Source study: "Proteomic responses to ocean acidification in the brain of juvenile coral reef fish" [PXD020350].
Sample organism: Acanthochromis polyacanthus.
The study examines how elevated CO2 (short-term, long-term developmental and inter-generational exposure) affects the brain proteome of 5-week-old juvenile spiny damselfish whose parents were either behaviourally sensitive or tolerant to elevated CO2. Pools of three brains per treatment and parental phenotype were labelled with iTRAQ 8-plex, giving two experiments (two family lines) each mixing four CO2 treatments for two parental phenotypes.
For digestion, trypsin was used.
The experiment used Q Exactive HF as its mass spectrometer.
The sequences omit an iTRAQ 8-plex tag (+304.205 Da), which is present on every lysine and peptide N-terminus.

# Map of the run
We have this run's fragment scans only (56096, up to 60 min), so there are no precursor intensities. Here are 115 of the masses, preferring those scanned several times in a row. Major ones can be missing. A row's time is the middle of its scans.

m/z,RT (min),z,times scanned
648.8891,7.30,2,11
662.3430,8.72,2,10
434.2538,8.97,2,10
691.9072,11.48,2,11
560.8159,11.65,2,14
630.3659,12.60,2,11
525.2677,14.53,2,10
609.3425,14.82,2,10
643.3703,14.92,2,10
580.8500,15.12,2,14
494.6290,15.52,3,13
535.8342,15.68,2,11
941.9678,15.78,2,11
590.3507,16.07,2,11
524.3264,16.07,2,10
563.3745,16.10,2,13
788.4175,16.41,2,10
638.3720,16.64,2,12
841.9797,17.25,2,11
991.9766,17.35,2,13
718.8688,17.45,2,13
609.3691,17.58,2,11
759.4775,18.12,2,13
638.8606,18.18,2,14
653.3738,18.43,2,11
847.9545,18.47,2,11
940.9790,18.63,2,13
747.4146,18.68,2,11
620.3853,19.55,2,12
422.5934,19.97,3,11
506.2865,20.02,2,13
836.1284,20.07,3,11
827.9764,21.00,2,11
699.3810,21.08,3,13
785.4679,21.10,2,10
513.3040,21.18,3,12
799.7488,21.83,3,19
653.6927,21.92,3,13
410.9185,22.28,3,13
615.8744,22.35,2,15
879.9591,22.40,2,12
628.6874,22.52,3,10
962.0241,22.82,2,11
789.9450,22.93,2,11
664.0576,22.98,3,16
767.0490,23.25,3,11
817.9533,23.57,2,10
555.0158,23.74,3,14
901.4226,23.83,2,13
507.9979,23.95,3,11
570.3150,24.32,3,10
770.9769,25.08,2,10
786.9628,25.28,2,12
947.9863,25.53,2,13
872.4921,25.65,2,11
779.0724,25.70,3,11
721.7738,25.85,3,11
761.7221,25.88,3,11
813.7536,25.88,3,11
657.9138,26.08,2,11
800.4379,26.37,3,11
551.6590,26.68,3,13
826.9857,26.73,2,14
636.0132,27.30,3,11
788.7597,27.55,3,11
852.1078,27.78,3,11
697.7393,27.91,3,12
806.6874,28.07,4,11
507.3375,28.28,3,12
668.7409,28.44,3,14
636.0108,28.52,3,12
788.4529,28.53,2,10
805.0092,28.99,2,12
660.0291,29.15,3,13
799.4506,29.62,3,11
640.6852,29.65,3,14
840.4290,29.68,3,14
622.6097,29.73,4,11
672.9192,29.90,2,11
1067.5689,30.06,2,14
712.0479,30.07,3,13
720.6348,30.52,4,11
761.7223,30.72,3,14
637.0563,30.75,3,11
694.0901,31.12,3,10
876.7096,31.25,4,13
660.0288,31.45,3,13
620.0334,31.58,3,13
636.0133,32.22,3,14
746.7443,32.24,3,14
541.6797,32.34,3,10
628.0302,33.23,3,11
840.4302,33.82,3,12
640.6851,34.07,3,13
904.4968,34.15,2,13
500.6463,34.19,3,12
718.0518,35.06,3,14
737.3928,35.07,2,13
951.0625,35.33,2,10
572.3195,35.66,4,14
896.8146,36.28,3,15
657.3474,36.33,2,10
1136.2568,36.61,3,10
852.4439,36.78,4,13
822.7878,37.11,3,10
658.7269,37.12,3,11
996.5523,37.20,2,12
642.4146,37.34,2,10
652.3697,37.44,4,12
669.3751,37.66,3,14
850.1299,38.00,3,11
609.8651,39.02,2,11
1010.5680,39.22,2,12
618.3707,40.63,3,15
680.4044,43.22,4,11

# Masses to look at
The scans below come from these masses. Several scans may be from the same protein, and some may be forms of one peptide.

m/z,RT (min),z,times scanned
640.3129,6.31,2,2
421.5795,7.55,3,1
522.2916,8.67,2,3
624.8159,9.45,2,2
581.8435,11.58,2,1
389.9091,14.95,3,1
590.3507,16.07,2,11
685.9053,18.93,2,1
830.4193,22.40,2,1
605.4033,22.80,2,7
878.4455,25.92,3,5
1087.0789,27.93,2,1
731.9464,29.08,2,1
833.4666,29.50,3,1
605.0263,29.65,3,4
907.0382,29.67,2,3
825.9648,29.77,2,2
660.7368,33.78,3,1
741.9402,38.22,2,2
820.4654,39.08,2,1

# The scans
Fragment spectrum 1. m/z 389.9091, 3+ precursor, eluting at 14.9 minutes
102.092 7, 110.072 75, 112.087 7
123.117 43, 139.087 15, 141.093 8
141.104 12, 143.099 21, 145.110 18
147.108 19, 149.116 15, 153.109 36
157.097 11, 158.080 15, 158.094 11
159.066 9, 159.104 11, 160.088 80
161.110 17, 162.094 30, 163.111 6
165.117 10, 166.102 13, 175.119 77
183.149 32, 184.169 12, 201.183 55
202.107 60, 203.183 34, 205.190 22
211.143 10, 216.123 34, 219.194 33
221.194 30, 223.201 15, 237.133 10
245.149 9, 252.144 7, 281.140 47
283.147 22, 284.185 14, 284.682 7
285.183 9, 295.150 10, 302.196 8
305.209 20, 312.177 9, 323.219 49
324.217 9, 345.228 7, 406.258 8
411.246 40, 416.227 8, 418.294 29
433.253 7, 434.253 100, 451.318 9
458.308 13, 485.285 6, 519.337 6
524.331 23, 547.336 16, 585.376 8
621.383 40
Peptide: EIPIVHR
Confidence: 0.90
Other contenders: ELPIVHR - 0.10
The sequence fits with Ile and with Leu.
Assignments, assuming the first:
- 110.07: H immonium
- 112.09: R-NH3 immonium
- 158.09: y1-NH3
- 175.12: y1
- 295.15: y2-NH3
- 312.18: y2
- 406.26: a1
- 411.25: y3
- 434.25: b1
- 519.34: a2
- 524.33: y4
- 547.34: b2
- 621.38: y5

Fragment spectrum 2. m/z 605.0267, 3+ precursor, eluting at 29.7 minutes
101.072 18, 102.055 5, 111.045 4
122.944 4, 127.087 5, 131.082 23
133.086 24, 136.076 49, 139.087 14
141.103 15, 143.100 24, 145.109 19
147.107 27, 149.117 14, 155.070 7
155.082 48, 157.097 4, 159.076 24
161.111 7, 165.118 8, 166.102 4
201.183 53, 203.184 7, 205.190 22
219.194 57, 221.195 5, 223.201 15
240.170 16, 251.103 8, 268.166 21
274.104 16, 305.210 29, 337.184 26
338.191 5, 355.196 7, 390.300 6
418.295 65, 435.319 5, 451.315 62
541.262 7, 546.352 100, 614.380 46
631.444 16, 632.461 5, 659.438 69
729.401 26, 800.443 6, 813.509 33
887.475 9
Peptide: IQLPGLSADYK
Confidence: 0.99
Other contenders: -
Assignments:
- 101.07: Q immonium
- 127.09: int. PG-CO
- 131.08: int. SA-CO
- 136.08: Y immonium
- 155.08: int. PG
- 159.08: int. SA
- 268.17: int. LPG
- 274.10: int. SAD
- 305.21: intact tag
- 355.20: int. PGLS
- 390.30: a1
- 418.30: b1
- 451.32: y1
- 541.26: int. PGLSAD
- 546.35: b2
- 614.38: y2
- 631.44: a3
- 659.44: b3
- 729.40: y3
- 800.44: y4
- 813.51: b5
- 887.48: y5

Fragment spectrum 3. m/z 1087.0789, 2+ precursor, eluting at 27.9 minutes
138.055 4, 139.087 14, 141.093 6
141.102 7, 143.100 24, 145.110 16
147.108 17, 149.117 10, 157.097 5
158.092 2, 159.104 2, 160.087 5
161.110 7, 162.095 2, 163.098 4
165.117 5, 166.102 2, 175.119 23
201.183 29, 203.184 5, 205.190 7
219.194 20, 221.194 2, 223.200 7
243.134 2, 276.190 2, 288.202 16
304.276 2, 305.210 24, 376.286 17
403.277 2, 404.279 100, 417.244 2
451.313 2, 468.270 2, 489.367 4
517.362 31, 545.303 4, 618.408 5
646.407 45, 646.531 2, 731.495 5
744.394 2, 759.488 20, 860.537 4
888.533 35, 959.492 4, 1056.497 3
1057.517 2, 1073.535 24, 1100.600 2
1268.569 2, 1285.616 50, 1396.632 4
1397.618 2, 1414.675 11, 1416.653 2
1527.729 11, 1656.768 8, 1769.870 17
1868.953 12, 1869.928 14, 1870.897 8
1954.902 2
Peptide: VLELEPDNSQAQQELR
Confidence: 0.90
Other contenders: -
Assignments:
- 158.09: y1-NH3
- 175.12: y1
- 243.13: int. LE
- 288.20: y2
- 305.21: intact tag
- 376.29: a1
- 404.28: b1
- 417.24: y3
- 489.37: a2
- 517.36: b2
- 545.30: y4
- 618.41: a3
- 646.41: b3
- 731.50: a4
- 744.39: y6
- 759.49: b4
- 860.54: a5
- 888.53: b5
- 959.49: y8
- 1056.50: y9-NH3
- 1073.54: y9
- 1100.60: b7
- 1268.57: y11-NH3
- 1285.62: y11
- 1396.63: y12-H2O
- 1397.62: y12-NH3
- 1414.68: y12
- 1527.73: y13
- 1656.77: y14
- 1769.87: y15
- 1868.95: b14-NH3

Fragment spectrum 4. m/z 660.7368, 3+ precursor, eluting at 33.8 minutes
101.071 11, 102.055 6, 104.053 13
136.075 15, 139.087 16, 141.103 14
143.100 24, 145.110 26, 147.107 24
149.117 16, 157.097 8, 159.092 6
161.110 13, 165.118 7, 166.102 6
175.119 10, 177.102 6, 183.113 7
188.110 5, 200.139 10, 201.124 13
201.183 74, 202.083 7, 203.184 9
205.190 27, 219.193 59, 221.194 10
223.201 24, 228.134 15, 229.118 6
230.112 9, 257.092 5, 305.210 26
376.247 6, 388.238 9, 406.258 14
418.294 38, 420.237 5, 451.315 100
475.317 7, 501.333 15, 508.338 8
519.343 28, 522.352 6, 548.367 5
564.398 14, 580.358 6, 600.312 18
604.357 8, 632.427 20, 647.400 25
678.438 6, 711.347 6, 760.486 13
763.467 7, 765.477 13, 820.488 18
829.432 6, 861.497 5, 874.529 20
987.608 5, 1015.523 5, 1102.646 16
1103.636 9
Peptide: LTQLNIDISNIK
Confidence: 0.99
Other contenders: -
Assignments:
- 101.07: Q immonium
- 305.21: intact tag
- 418.29: b1
- 451.32: y1
- 501.33: b2-H2O
- 519.34: b2
- 564.40: y2
- 647.40: b3
- 678.44: y3
- 760.49: b4
- 765.48: y4
- 874.53: b5
- 987.61: b6
- 1102.65: b7

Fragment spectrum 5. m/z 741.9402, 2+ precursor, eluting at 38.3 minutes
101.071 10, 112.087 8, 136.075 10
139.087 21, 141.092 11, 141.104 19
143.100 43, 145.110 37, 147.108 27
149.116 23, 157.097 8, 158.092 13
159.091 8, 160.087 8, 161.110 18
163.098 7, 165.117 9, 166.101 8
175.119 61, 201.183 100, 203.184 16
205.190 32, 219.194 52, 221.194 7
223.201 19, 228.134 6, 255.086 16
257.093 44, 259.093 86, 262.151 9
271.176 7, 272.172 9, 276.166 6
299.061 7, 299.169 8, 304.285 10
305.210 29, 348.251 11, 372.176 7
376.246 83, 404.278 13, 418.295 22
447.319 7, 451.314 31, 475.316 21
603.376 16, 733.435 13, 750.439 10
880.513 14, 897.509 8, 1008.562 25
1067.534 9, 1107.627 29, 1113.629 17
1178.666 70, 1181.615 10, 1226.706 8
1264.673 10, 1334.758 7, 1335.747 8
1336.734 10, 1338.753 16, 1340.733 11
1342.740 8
Peptide: AVQFFVQALR
Confidence: 0.99
Other contenders: -
Assignments:
- 101.07: Q immonium
- 112.09: R-NH3 immonium
- 158.09: y1-NH3
- 175.12: y1
- 271.18: y2-NH3
- 299.17: int. VQA
- 305.21: intact tag
- 348.25: a1
- 376.25: b1
- 447.32: a2
- 475.32: b2
- 603.38: b3
- 733.44: y6
- 750.44: b4
- 897.51: b5
- 1008.56: y8
- 1107.63: y9

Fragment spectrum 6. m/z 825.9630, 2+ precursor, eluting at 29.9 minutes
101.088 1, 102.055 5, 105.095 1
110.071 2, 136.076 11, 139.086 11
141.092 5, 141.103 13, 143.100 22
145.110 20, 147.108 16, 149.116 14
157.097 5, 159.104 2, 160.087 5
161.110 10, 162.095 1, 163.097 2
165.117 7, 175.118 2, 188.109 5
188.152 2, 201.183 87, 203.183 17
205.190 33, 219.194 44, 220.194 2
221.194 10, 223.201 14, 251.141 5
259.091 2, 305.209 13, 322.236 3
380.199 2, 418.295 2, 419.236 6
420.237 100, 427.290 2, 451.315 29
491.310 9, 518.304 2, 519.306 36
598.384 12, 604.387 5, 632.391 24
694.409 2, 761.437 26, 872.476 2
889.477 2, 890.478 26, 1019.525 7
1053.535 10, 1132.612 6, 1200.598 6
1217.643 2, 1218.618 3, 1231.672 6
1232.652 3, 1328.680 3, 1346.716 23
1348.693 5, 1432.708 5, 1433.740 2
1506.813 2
Peptide: DVIEEYFK
Confidence: 0.99
Other contenders: -
Assignments:
- 102.06: E immonium
- 136.08: Y immonium
- 259.09: int. EE
- 305.21: intact tag
- 420.24: b1
- 451.32: y1
- 491.31: a2
- 519.31: b2
- 598.38: y2
- 604.39: a3
- 632.39: b3
- 761.44: b4
- 872.48: b5-H2O
- 890.48: b5
- 1019.53: y5
- 1053.54: b6
- 1132.61: y6
- 1200.60: b7
- 1231.67: y7

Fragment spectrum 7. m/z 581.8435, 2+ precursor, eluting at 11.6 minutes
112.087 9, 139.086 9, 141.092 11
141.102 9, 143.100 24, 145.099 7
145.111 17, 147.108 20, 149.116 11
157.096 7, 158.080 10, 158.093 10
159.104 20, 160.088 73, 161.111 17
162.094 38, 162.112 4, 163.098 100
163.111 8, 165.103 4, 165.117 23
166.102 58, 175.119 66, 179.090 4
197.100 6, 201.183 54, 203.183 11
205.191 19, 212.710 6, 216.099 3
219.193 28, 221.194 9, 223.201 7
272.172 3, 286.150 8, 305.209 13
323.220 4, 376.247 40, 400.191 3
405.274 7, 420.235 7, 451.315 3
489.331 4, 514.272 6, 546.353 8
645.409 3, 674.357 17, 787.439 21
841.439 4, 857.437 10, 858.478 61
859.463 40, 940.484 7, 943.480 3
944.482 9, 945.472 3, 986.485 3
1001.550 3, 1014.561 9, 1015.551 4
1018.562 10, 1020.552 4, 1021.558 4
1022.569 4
Peptide: AIGVTNQR
Confidence: 0.95
Other contenders: -
Assignments:
- 112.09: R-NH3 immonium
- 158.09: y1-NH3
- 175.12: y1
- 286.15: y2-NH3
- 305.21: intact tag
- 376.25: b1
- 400.19: y3-NH3
- 489.33: b2
- 546.35: b3
- 674.36: y6
- 787.44: y7

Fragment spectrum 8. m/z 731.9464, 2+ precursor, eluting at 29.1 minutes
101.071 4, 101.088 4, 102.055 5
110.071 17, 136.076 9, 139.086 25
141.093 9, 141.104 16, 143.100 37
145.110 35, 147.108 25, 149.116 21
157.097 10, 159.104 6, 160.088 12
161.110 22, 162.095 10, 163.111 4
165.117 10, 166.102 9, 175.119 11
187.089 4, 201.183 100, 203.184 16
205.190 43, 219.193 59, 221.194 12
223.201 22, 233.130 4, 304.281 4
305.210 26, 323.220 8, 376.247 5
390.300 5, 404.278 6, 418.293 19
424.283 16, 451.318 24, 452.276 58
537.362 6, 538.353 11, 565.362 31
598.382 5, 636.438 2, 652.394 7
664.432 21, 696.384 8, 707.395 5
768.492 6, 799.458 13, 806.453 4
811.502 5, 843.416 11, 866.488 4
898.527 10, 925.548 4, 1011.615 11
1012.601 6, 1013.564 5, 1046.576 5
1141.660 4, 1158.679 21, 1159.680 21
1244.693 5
Peptide: FLVFNSK
Confidence: 0.99
Other contenders: -
Assignments:
- 305.21: intact tag
- 424.28: a1
- 451.32: y1
- 452.28: b1
- 537.36: a2
- 538.35: y2
- 565.36: b2
- 636.44: a3
- 652.39: y3
- 664.43: b3
- 799.46: y4
- 811.50: b4
- 898.53: y5
- 925.55: b5
- 1011.62: y6

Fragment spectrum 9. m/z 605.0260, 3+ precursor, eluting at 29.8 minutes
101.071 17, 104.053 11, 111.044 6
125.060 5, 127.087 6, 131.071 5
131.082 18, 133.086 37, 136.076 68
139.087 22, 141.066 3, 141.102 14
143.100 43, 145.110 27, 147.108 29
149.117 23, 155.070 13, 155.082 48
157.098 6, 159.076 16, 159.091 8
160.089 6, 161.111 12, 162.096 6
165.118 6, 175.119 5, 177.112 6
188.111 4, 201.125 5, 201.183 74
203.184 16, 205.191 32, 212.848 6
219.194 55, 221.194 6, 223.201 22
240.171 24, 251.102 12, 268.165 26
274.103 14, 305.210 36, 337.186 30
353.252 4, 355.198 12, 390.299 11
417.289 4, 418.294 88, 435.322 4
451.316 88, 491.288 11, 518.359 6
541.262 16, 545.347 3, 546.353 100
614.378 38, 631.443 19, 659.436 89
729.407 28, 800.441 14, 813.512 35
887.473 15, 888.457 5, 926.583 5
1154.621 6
Same precursor as scan 2 and at about the same time. Shared peaks include scan 2's b2, b3, b5, y1, y2, y3, y4 and y5.
Peptide: IQLPGLSADYK
Confidence: 0.99
Other contenders: -
Assignments:
- 101.07: Q immonium
- 127.09: int. PG-CO
- 131.08: int. SA-CO
- 136.08: Y immonium
- 141.07: int. SA-H2O
- 155.08: int. PG
- 159.08: int. SA
- 268.17: int. LPG
- 274.10: int. SAD
- 305.21: intact tag
- 355.20: int. PGLS
- 390.30: a1
- 418.29: b1
- 451.32: y1
- 518.36: a2
- 541.26: int. PGLSAD
- 546.35: b2
- 614.38: y2
- 631.44: a3
- 659.44: b3
- 729.41: y3
- 800.44: y4
- 813.51: b5
- 887.47: y5
- 1154.62: y8

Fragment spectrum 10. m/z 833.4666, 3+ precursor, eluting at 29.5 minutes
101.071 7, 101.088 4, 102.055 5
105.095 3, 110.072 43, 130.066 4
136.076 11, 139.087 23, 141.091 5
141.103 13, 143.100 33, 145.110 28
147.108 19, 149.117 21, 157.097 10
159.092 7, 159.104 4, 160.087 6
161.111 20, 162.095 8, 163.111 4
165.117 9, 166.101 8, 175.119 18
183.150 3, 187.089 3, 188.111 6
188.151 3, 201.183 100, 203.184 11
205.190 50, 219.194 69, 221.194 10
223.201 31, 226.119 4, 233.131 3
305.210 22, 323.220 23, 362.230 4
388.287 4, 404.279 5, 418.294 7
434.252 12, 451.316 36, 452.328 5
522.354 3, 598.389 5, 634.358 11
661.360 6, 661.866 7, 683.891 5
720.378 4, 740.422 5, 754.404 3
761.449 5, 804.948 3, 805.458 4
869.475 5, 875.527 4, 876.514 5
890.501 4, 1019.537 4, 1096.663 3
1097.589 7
Relative to scan 6, this peptide measures about 847.47 Da heavier. Recurring here: scan 6's y1, y2 and y5.
Peptide: ESQAKDVIEEYFK
Confidence: 0.90
Other contenders: -
Assignments:
- 101.07: Q immonium
- 102.06: E immonium
- 136.08: Y immonium
- 305.21: intact tag
- 434.25: b1
- 451.32: y1
- 598.39: y2
- 634.36: b6^2
- 683.89: b7^2
- 720.38: b4
- 740.42: b8^2
- 761.45: y3
- 804.95: b9^2
- 869.48: b10^2
- 890.50: y4
- 1019.54: y5

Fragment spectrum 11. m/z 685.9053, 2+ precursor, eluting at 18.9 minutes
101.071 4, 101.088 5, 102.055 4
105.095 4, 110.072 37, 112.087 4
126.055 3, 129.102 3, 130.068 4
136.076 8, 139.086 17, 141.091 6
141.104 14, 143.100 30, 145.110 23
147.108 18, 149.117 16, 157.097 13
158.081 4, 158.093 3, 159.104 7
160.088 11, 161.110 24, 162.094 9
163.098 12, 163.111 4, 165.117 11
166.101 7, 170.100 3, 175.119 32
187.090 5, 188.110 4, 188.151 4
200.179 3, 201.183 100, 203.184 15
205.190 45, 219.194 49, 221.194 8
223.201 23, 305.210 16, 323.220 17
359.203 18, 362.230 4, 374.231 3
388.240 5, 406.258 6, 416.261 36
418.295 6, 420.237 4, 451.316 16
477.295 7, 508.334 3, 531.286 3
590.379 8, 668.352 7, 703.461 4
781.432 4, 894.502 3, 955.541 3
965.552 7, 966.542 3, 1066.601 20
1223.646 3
Peptide: TALIHDGLAR
Confidence: 0.99
Other contenders: -
Assignments:
- 110.07: H immonium
- 112.09: R-NH3 immonium
- 158.09: y1-NH3
- 175.12: y1
- 305.21: intact tag
- 406.26: b1
- 416.26: y4
- 477.30: b2
- 531.29: y5
- 590.38: b3
- 668.35: y6
- 703.46: b4
- 781.43: y7
- 894.50: y8
- 955.54: b6
- 965.55: y9

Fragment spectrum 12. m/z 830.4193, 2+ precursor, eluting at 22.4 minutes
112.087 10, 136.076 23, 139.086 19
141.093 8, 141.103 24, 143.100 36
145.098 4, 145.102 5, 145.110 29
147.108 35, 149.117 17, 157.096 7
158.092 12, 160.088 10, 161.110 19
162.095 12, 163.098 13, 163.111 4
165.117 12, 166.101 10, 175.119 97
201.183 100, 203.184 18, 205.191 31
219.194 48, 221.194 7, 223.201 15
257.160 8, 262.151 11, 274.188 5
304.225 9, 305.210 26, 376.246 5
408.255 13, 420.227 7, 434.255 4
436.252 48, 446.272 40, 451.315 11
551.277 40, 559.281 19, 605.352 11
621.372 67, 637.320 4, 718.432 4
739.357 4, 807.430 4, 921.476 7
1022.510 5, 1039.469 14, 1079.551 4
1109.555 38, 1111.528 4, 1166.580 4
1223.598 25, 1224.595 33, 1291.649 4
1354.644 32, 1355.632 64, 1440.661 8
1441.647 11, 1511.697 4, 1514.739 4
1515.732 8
Peptide: MDSTNADALYVR
Confidence: 0.99
Other contenders: -
Assignments:
- 112.09: R-NH3 immonium
- 136.08: Y immonium
- 158.09: y1-NH3
- 175.12: y1
- 257.16: y2-NH3
- 274.19: y2
- 305.21: intact tag
- 408.26: a1
- 420.23: y3-NH3
- 436.25: b1
- 551.28: b2
- 621.37: y5
- 739.36: b4
- 807.43: y7
- 921.48: y8
- 1022.51: y9
- 1039.47: b7
- 1109.56: y10
- 1223.60: b9
- 1224.60: y11

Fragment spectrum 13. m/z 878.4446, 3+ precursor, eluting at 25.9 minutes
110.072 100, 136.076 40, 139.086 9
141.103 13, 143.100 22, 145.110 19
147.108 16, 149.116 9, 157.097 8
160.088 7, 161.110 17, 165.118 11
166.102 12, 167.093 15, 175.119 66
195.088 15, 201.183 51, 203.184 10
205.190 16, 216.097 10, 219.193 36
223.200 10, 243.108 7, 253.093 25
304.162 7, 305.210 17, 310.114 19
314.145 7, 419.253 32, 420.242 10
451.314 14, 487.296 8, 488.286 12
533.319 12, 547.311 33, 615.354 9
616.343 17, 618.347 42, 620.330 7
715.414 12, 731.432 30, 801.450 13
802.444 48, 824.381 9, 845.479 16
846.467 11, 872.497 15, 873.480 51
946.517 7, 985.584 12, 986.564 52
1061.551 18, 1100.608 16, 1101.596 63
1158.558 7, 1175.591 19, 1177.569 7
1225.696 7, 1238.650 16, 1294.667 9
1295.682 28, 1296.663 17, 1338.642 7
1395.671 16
Peptide: no confident match

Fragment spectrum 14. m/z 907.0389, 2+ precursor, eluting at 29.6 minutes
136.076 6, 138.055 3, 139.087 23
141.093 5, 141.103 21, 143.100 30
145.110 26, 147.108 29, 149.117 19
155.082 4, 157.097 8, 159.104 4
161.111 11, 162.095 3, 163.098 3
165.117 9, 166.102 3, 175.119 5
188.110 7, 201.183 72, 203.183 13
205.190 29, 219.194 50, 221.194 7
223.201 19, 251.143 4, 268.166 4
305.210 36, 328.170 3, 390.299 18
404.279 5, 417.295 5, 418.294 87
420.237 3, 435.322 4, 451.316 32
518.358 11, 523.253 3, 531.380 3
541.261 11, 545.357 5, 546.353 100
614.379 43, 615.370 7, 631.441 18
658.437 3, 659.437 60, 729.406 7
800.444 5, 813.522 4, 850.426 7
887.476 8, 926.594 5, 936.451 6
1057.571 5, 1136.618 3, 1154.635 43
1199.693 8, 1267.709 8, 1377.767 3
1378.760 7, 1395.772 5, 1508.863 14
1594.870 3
The same neutral mass as scan 2, in a different charge state and at about the same time. Shared peaks include that scan's b1, b2, b3, y1, y2, y3, y4 and y5.
Peptide: IQLPGLSADYK
Confidence: 0.99
Other contenders: -
Assignments:
- 136.08: Y immonium
- 155.08: int. PG
- 268.17: int. LPG
- 305.21: intact tag
- 390.30: a1
- 418.29: b1
- 451.32: y1
- 518.36: a2
- 541.26: int. PGLSAD
- 546.35: b2
- 614.38: y2
- 631.44: a3
- 659.44: b3
- 729.41: y3
- 800.44: y4
- 887.48: y5
- 926.59: b6
- 1057.57: y7
- 1136.62: y8-H2O
- 1154.64: y8
- 1199.69: b9
- 1267.71: y9
- 1377.77: y10-H2O
- 1378.76: y10-NH3
- 1395.77: y10

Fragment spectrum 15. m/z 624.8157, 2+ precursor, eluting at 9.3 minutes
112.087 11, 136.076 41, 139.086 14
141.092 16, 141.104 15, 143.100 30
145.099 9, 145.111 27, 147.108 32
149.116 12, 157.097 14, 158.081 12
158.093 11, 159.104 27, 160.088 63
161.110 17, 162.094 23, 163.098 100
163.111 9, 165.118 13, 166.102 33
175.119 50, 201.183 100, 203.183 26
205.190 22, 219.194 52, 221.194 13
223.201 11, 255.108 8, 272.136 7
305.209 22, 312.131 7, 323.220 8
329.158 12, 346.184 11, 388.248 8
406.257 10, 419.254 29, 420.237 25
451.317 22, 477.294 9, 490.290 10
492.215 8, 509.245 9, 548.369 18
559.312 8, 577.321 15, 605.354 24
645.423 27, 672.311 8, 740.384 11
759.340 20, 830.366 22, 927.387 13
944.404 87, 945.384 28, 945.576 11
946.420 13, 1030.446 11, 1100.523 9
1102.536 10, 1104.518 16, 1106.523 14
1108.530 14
Peptide: NASYYGNR
Confidence: 0.99
Other contenders: -
Assignments:
- 112.09: R-NH3 immonium
- 136.08: Y immonium
- 158.09: y1-NH3
- 175.12: y1
- 272.14: y2-NH3
- 305.21: intact tag
- 329.16: y3-NH3
- 346.18: y3
- 419.25: b1
- 490.29: b2
- 492.22: y4-NH3
- 509.25: y4
- 559.31: b3-H2O
- 577.32: b3
- 672.31: y5
- 740.38: b4
- 759.34: y6
- 830.37: y7

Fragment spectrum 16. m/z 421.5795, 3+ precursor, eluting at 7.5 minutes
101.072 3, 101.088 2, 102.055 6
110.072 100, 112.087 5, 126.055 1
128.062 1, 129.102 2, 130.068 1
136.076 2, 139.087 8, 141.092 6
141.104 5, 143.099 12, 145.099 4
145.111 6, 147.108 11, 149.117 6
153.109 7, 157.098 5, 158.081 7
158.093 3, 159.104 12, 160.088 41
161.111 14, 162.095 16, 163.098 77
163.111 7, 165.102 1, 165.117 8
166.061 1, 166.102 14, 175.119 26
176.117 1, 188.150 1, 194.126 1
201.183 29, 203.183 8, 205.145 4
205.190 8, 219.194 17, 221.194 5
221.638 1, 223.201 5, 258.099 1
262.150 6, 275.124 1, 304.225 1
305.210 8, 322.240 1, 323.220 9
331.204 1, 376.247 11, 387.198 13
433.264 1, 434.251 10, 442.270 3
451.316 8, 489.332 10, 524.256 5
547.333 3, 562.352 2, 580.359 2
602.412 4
Peptide: ALLHHPDR
Confidence: 0.99
Other contenders: -
Assignments:
- 110.07: H immonium
- 112.09: R-NH3 immonium
- 158.09: y1-NH3
- 175.12: y1
- 305.21: intact tag
- 376.25: b1
- 387.20: y3
- 489.33: b2
- 524.26: y4
- 602.41: b3

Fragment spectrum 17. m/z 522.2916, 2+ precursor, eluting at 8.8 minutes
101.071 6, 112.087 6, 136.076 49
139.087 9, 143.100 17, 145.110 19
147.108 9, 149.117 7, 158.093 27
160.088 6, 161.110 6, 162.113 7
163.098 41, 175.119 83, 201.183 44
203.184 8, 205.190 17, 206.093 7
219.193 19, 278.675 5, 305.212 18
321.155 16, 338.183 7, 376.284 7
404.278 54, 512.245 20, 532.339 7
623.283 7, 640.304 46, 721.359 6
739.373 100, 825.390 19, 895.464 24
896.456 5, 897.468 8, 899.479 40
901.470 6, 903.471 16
Peptide: VSSAGYR
Confidence: 0.40
Other contenders: anything else - 0.60
Assignments:
- 112.09: R-NH3 immonium
- 136.08: Y immonium
- 158.09: y1-NH3
- 175.12: y1
- 305.21: intact tag
- 321.16: y2-NH3
- 338.18: y2
- 376.28: a1
- 404.28: b1
- 623.28: y6-NH3
- 640.30: y6

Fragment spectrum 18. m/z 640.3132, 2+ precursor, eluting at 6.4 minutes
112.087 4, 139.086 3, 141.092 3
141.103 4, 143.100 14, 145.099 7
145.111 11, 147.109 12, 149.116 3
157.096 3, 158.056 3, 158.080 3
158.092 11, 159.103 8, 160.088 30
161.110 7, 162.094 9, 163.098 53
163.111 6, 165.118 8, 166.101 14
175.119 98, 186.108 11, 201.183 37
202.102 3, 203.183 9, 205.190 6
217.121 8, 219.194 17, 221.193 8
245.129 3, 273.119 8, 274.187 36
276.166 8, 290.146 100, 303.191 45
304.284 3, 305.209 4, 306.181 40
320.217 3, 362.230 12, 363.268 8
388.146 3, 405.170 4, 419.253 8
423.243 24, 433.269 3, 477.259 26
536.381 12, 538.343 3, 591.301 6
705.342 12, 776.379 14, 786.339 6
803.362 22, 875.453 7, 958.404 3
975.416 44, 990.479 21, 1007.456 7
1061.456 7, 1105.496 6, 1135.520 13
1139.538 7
Peptide: GDNNAVDDR
Confidence: 0.99
Other contenders: -
Assignments:
- 112.09: R-NH3 immonium
- 158.09: y1-NH3
- 175.12: y1
- 273.12: y2-NH3
- 290.15: y2
- 305.21: intact tag
- 362.23: b1
- 388.15: y3-NH3
- 405.17: y3
- 477.26: b2
- 591.30: b3
- 705.34: b4
- 776.38: b5
- 786.34: y7-NH3
- 803.36: y7
- 875.45: b6
- 990.48: b7
- 1105.50: b8

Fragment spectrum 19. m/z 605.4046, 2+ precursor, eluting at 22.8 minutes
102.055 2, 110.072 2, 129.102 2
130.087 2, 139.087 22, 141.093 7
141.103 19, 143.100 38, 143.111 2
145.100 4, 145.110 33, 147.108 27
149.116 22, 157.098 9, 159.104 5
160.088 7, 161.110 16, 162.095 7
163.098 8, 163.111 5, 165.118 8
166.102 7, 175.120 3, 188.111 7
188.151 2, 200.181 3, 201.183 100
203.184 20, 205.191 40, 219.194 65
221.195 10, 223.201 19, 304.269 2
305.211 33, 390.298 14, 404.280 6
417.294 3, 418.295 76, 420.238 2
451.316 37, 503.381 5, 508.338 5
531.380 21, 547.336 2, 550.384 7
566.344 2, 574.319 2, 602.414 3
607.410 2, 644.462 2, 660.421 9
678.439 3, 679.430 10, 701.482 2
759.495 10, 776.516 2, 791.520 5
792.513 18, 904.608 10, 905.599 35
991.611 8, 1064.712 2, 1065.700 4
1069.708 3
Peptide: none found

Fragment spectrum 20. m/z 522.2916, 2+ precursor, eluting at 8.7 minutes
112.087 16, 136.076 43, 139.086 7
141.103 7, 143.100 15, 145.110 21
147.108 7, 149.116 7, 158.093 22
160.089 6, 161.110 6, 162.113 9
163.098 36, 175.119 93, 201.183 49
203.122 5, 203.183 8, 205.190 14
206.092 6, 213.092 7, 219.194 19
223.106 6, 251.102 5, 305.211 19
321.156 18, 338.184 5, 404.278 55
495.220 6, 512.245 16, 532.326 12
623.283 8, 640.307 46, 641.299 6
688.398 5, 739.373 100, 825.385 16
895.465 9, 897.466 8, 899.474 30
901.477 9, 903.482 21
Peptide: VSSAGYR
Confidence: 0.35
Other contenders: anything else - 0.65
Assignments:
- 112.09: R-NH3 immonium
- 136.08: Y immonium
- 158.09: y1-NH3
- 175.12: y1
- 305.21: intact tag
- 321.16: y2-NH3
- 338.18: y2
- 404.28: b1
- 623.28: y6-NH3
- 640.31: y6
- 688.40: b5-H2O

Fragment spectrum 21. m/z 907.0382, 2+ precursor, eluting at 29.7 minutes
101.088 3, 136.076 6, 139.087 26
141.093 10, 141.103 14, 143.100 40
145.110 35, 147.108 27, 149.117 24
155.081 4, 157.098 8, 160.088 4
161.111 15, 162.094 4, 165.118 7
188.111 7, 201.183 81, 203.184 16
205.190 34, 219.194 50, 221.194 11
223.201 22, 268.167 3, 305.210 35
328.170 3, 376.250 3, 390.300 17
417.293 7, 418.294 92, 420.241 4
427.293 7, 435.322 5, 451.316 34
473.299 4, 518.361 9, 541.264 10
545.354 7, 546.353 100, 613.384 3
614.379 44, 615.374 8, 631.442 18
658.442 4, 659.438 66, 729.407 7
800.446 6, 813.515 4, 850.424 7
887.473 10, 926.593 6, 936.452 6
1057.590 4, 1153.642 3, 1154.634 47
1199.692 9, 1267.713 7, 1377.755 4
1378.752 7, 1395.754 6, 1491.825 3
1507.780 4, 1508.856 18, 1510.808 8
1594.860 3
Same precursor as scan 14 and at about the same time. Recurring here: scan 14's y2, y3, y4, y5, y7, y8, y9 and y10.
Peptide: IQLPGLSADYK
Confidence: 0.99
Other contenders: -
Assignments:
- 136.08: Y immonium
- 155.08: int. PG
- 268.17: int. LPG
- 305.21: intact tag
- 390.30: a1
- 418.29: b1
- 451.32: y1
- 518.36: a2
- 546.35: b2
- 614.38: y2
- 631.44: a3
- 659.44: b3
- 729.41: y3
- 800.45: y4
- 813.52: b5
- 887.47: y5
- 926.59: b6
- 1057.59: y7
- 1154.63: y8
- 1199.69: b9
- 1267.71: y9
- 1377.76: y10-H2O
- 1378.75: y10-NH3
- 1395.75: y10

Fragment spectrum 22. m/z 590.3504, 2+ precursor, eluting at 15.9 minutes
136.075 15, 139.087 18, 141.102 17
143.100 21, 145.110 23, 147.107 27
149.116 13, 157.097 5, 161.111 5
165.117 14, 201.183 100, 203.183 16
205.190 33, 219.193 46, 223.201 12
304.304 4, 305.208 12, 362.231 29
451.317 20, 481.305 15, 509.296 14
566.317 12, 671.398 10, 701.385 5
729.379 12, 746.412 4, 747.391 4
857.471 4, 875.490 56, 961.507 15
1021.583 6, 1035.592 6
Peptide: unknown

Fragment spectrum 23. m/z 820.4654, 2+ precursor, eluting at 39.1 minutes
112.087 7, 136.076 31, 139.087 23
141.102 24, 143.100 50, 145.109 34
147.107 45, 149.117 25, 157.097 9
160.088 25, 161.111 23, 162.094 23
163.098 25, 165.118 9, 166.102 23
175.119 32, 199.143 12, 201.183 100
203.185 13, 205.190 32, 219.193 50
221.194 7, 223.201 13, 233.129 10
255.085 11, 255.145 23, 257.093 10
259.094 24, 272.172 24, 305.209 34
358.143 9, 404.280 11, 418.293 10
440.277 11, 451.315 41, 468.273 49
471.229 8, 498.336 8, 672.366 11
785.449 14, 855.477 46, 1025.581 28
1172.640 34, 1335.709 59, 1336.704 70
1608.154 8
Peptide: YFGIPMEILPR
Confidence: 0.99
Other contenders: -
Assignments:
- 112.09: R-NH3 immonium
- 136.08: Y immonium
- 175.12: y1
- 255.15: y2-NH3
- 272.17: y2
- 305.21: intact tag
- 358.14: int. PME
- 440.28: a1
- 468.27: b1
- 471.23: int. IPME
- 498.34: y4
- 672.37: b3
- 785.45: b4
- 855.48: y7
- 1025.58: y9
- 1172.64: y10

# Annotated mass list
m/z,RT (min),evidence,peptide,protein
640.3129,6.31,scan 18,GDNNAVDDR,Signal peptidase complex catalytic subunit SEC11 (A0A3Q1GA44)
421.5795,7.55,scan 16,ALLHHPDR,DnaJ homolog subfamily C member 7 (A0A3Q1GSP2)
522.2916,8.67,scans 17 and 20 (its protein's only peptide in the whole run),VSSAGYR (only a guess),"Ciliary microtubule inner protein 5 (A0A3Q1FKS7), if the peptide is right (rests on one peptide)"
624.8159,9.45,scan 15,NASYYGNR,DnaJ homolog subfamily C member 7 (A0A3Q1GSP2)
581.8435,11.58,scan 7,AIGVTNQR,glycerol kinase (A0A3Q1ESG0)
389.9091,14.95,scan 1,EIPIVHR,Signal peptidase complex catalytic subunit SEC11 (A0A3Q1GA44)
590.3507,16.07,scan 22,unassigned,-
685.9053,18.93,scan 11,TALIHDGLAR,40S ribosomal protein S12 (A0A3Q1FUT3)
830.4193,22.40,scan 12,MDSTNADALYVR,DnaJ homolog subfamily C member 7 (A0A3Q1GSP2)
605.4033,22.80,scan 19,unassigned,-
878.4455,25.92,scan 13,unassigned,-
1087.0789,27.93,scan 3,VLELEPDNSQAQQELR,DnaJ homolog subfamily C member 7 (A0A3Q1GSP2)
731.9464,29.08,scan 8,FLVFNSK,glycerol kinase (A0A3Q1ESG0)
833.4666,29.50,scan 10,ESQAKDVIEEYFK,40S ribosomal protein S12 (A0A3Q1FUT3)
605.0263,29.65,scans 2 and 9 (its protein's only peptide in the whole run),IQLPGLSADYK,Uncharacterized LOC110966035 (A0A3Q1FLD7) (rests on one peptide)
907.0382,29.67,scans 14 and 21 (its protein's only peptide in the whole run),IQLPGLSADYK,Uncharacterized LOC110966035 (A0A3Q1FLD7) (rests on one peptide)
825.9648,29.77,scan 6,DVIEEYFK,40S ribosomal protein S12 (A0A3Q1FUT3)
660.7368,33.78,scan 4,LTQLNIDISNIK,glycerol kinase (A0A3Q1ESG0)
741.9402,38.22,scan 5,AVQFFVQALR,DnaJ homolog subfamily C member 7 (A0A3Q1GSP2)
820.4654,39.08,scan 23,YFGIPMEILPR,glycerol kinase (A0A3Q1ESG0)

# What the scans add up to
- Scans 1 and 18: 2 peptides of Signal peptidase complex catalytic subunit SEC11 (A0A3Q1GA44). These scans cover residues 91-97 and 115-123 of its 179 residues.
- Scans 3, 5, 12, 15 and 16: 5 peptides of DnaJ homolog subfamily C member 7 (A0A3Q1GSP2). These scans cover residues 60-67, 121-136, 204-215, 228-237 and 404-411 of its 493 residues.
- Scans 4, 7, 8 and 23: 4 peptides of glycerol kinase (A0A3Q1ESG0). These scans cover residues 26-32, 76-95 and 224-234 of its 513 residues.
- Scans 6, 10 and 11: 3 peptides of 40S ribosomal protein S12 (A0A3Q1FUT3). These scans cover residues 61-70 and 154-166 of its 169 residues.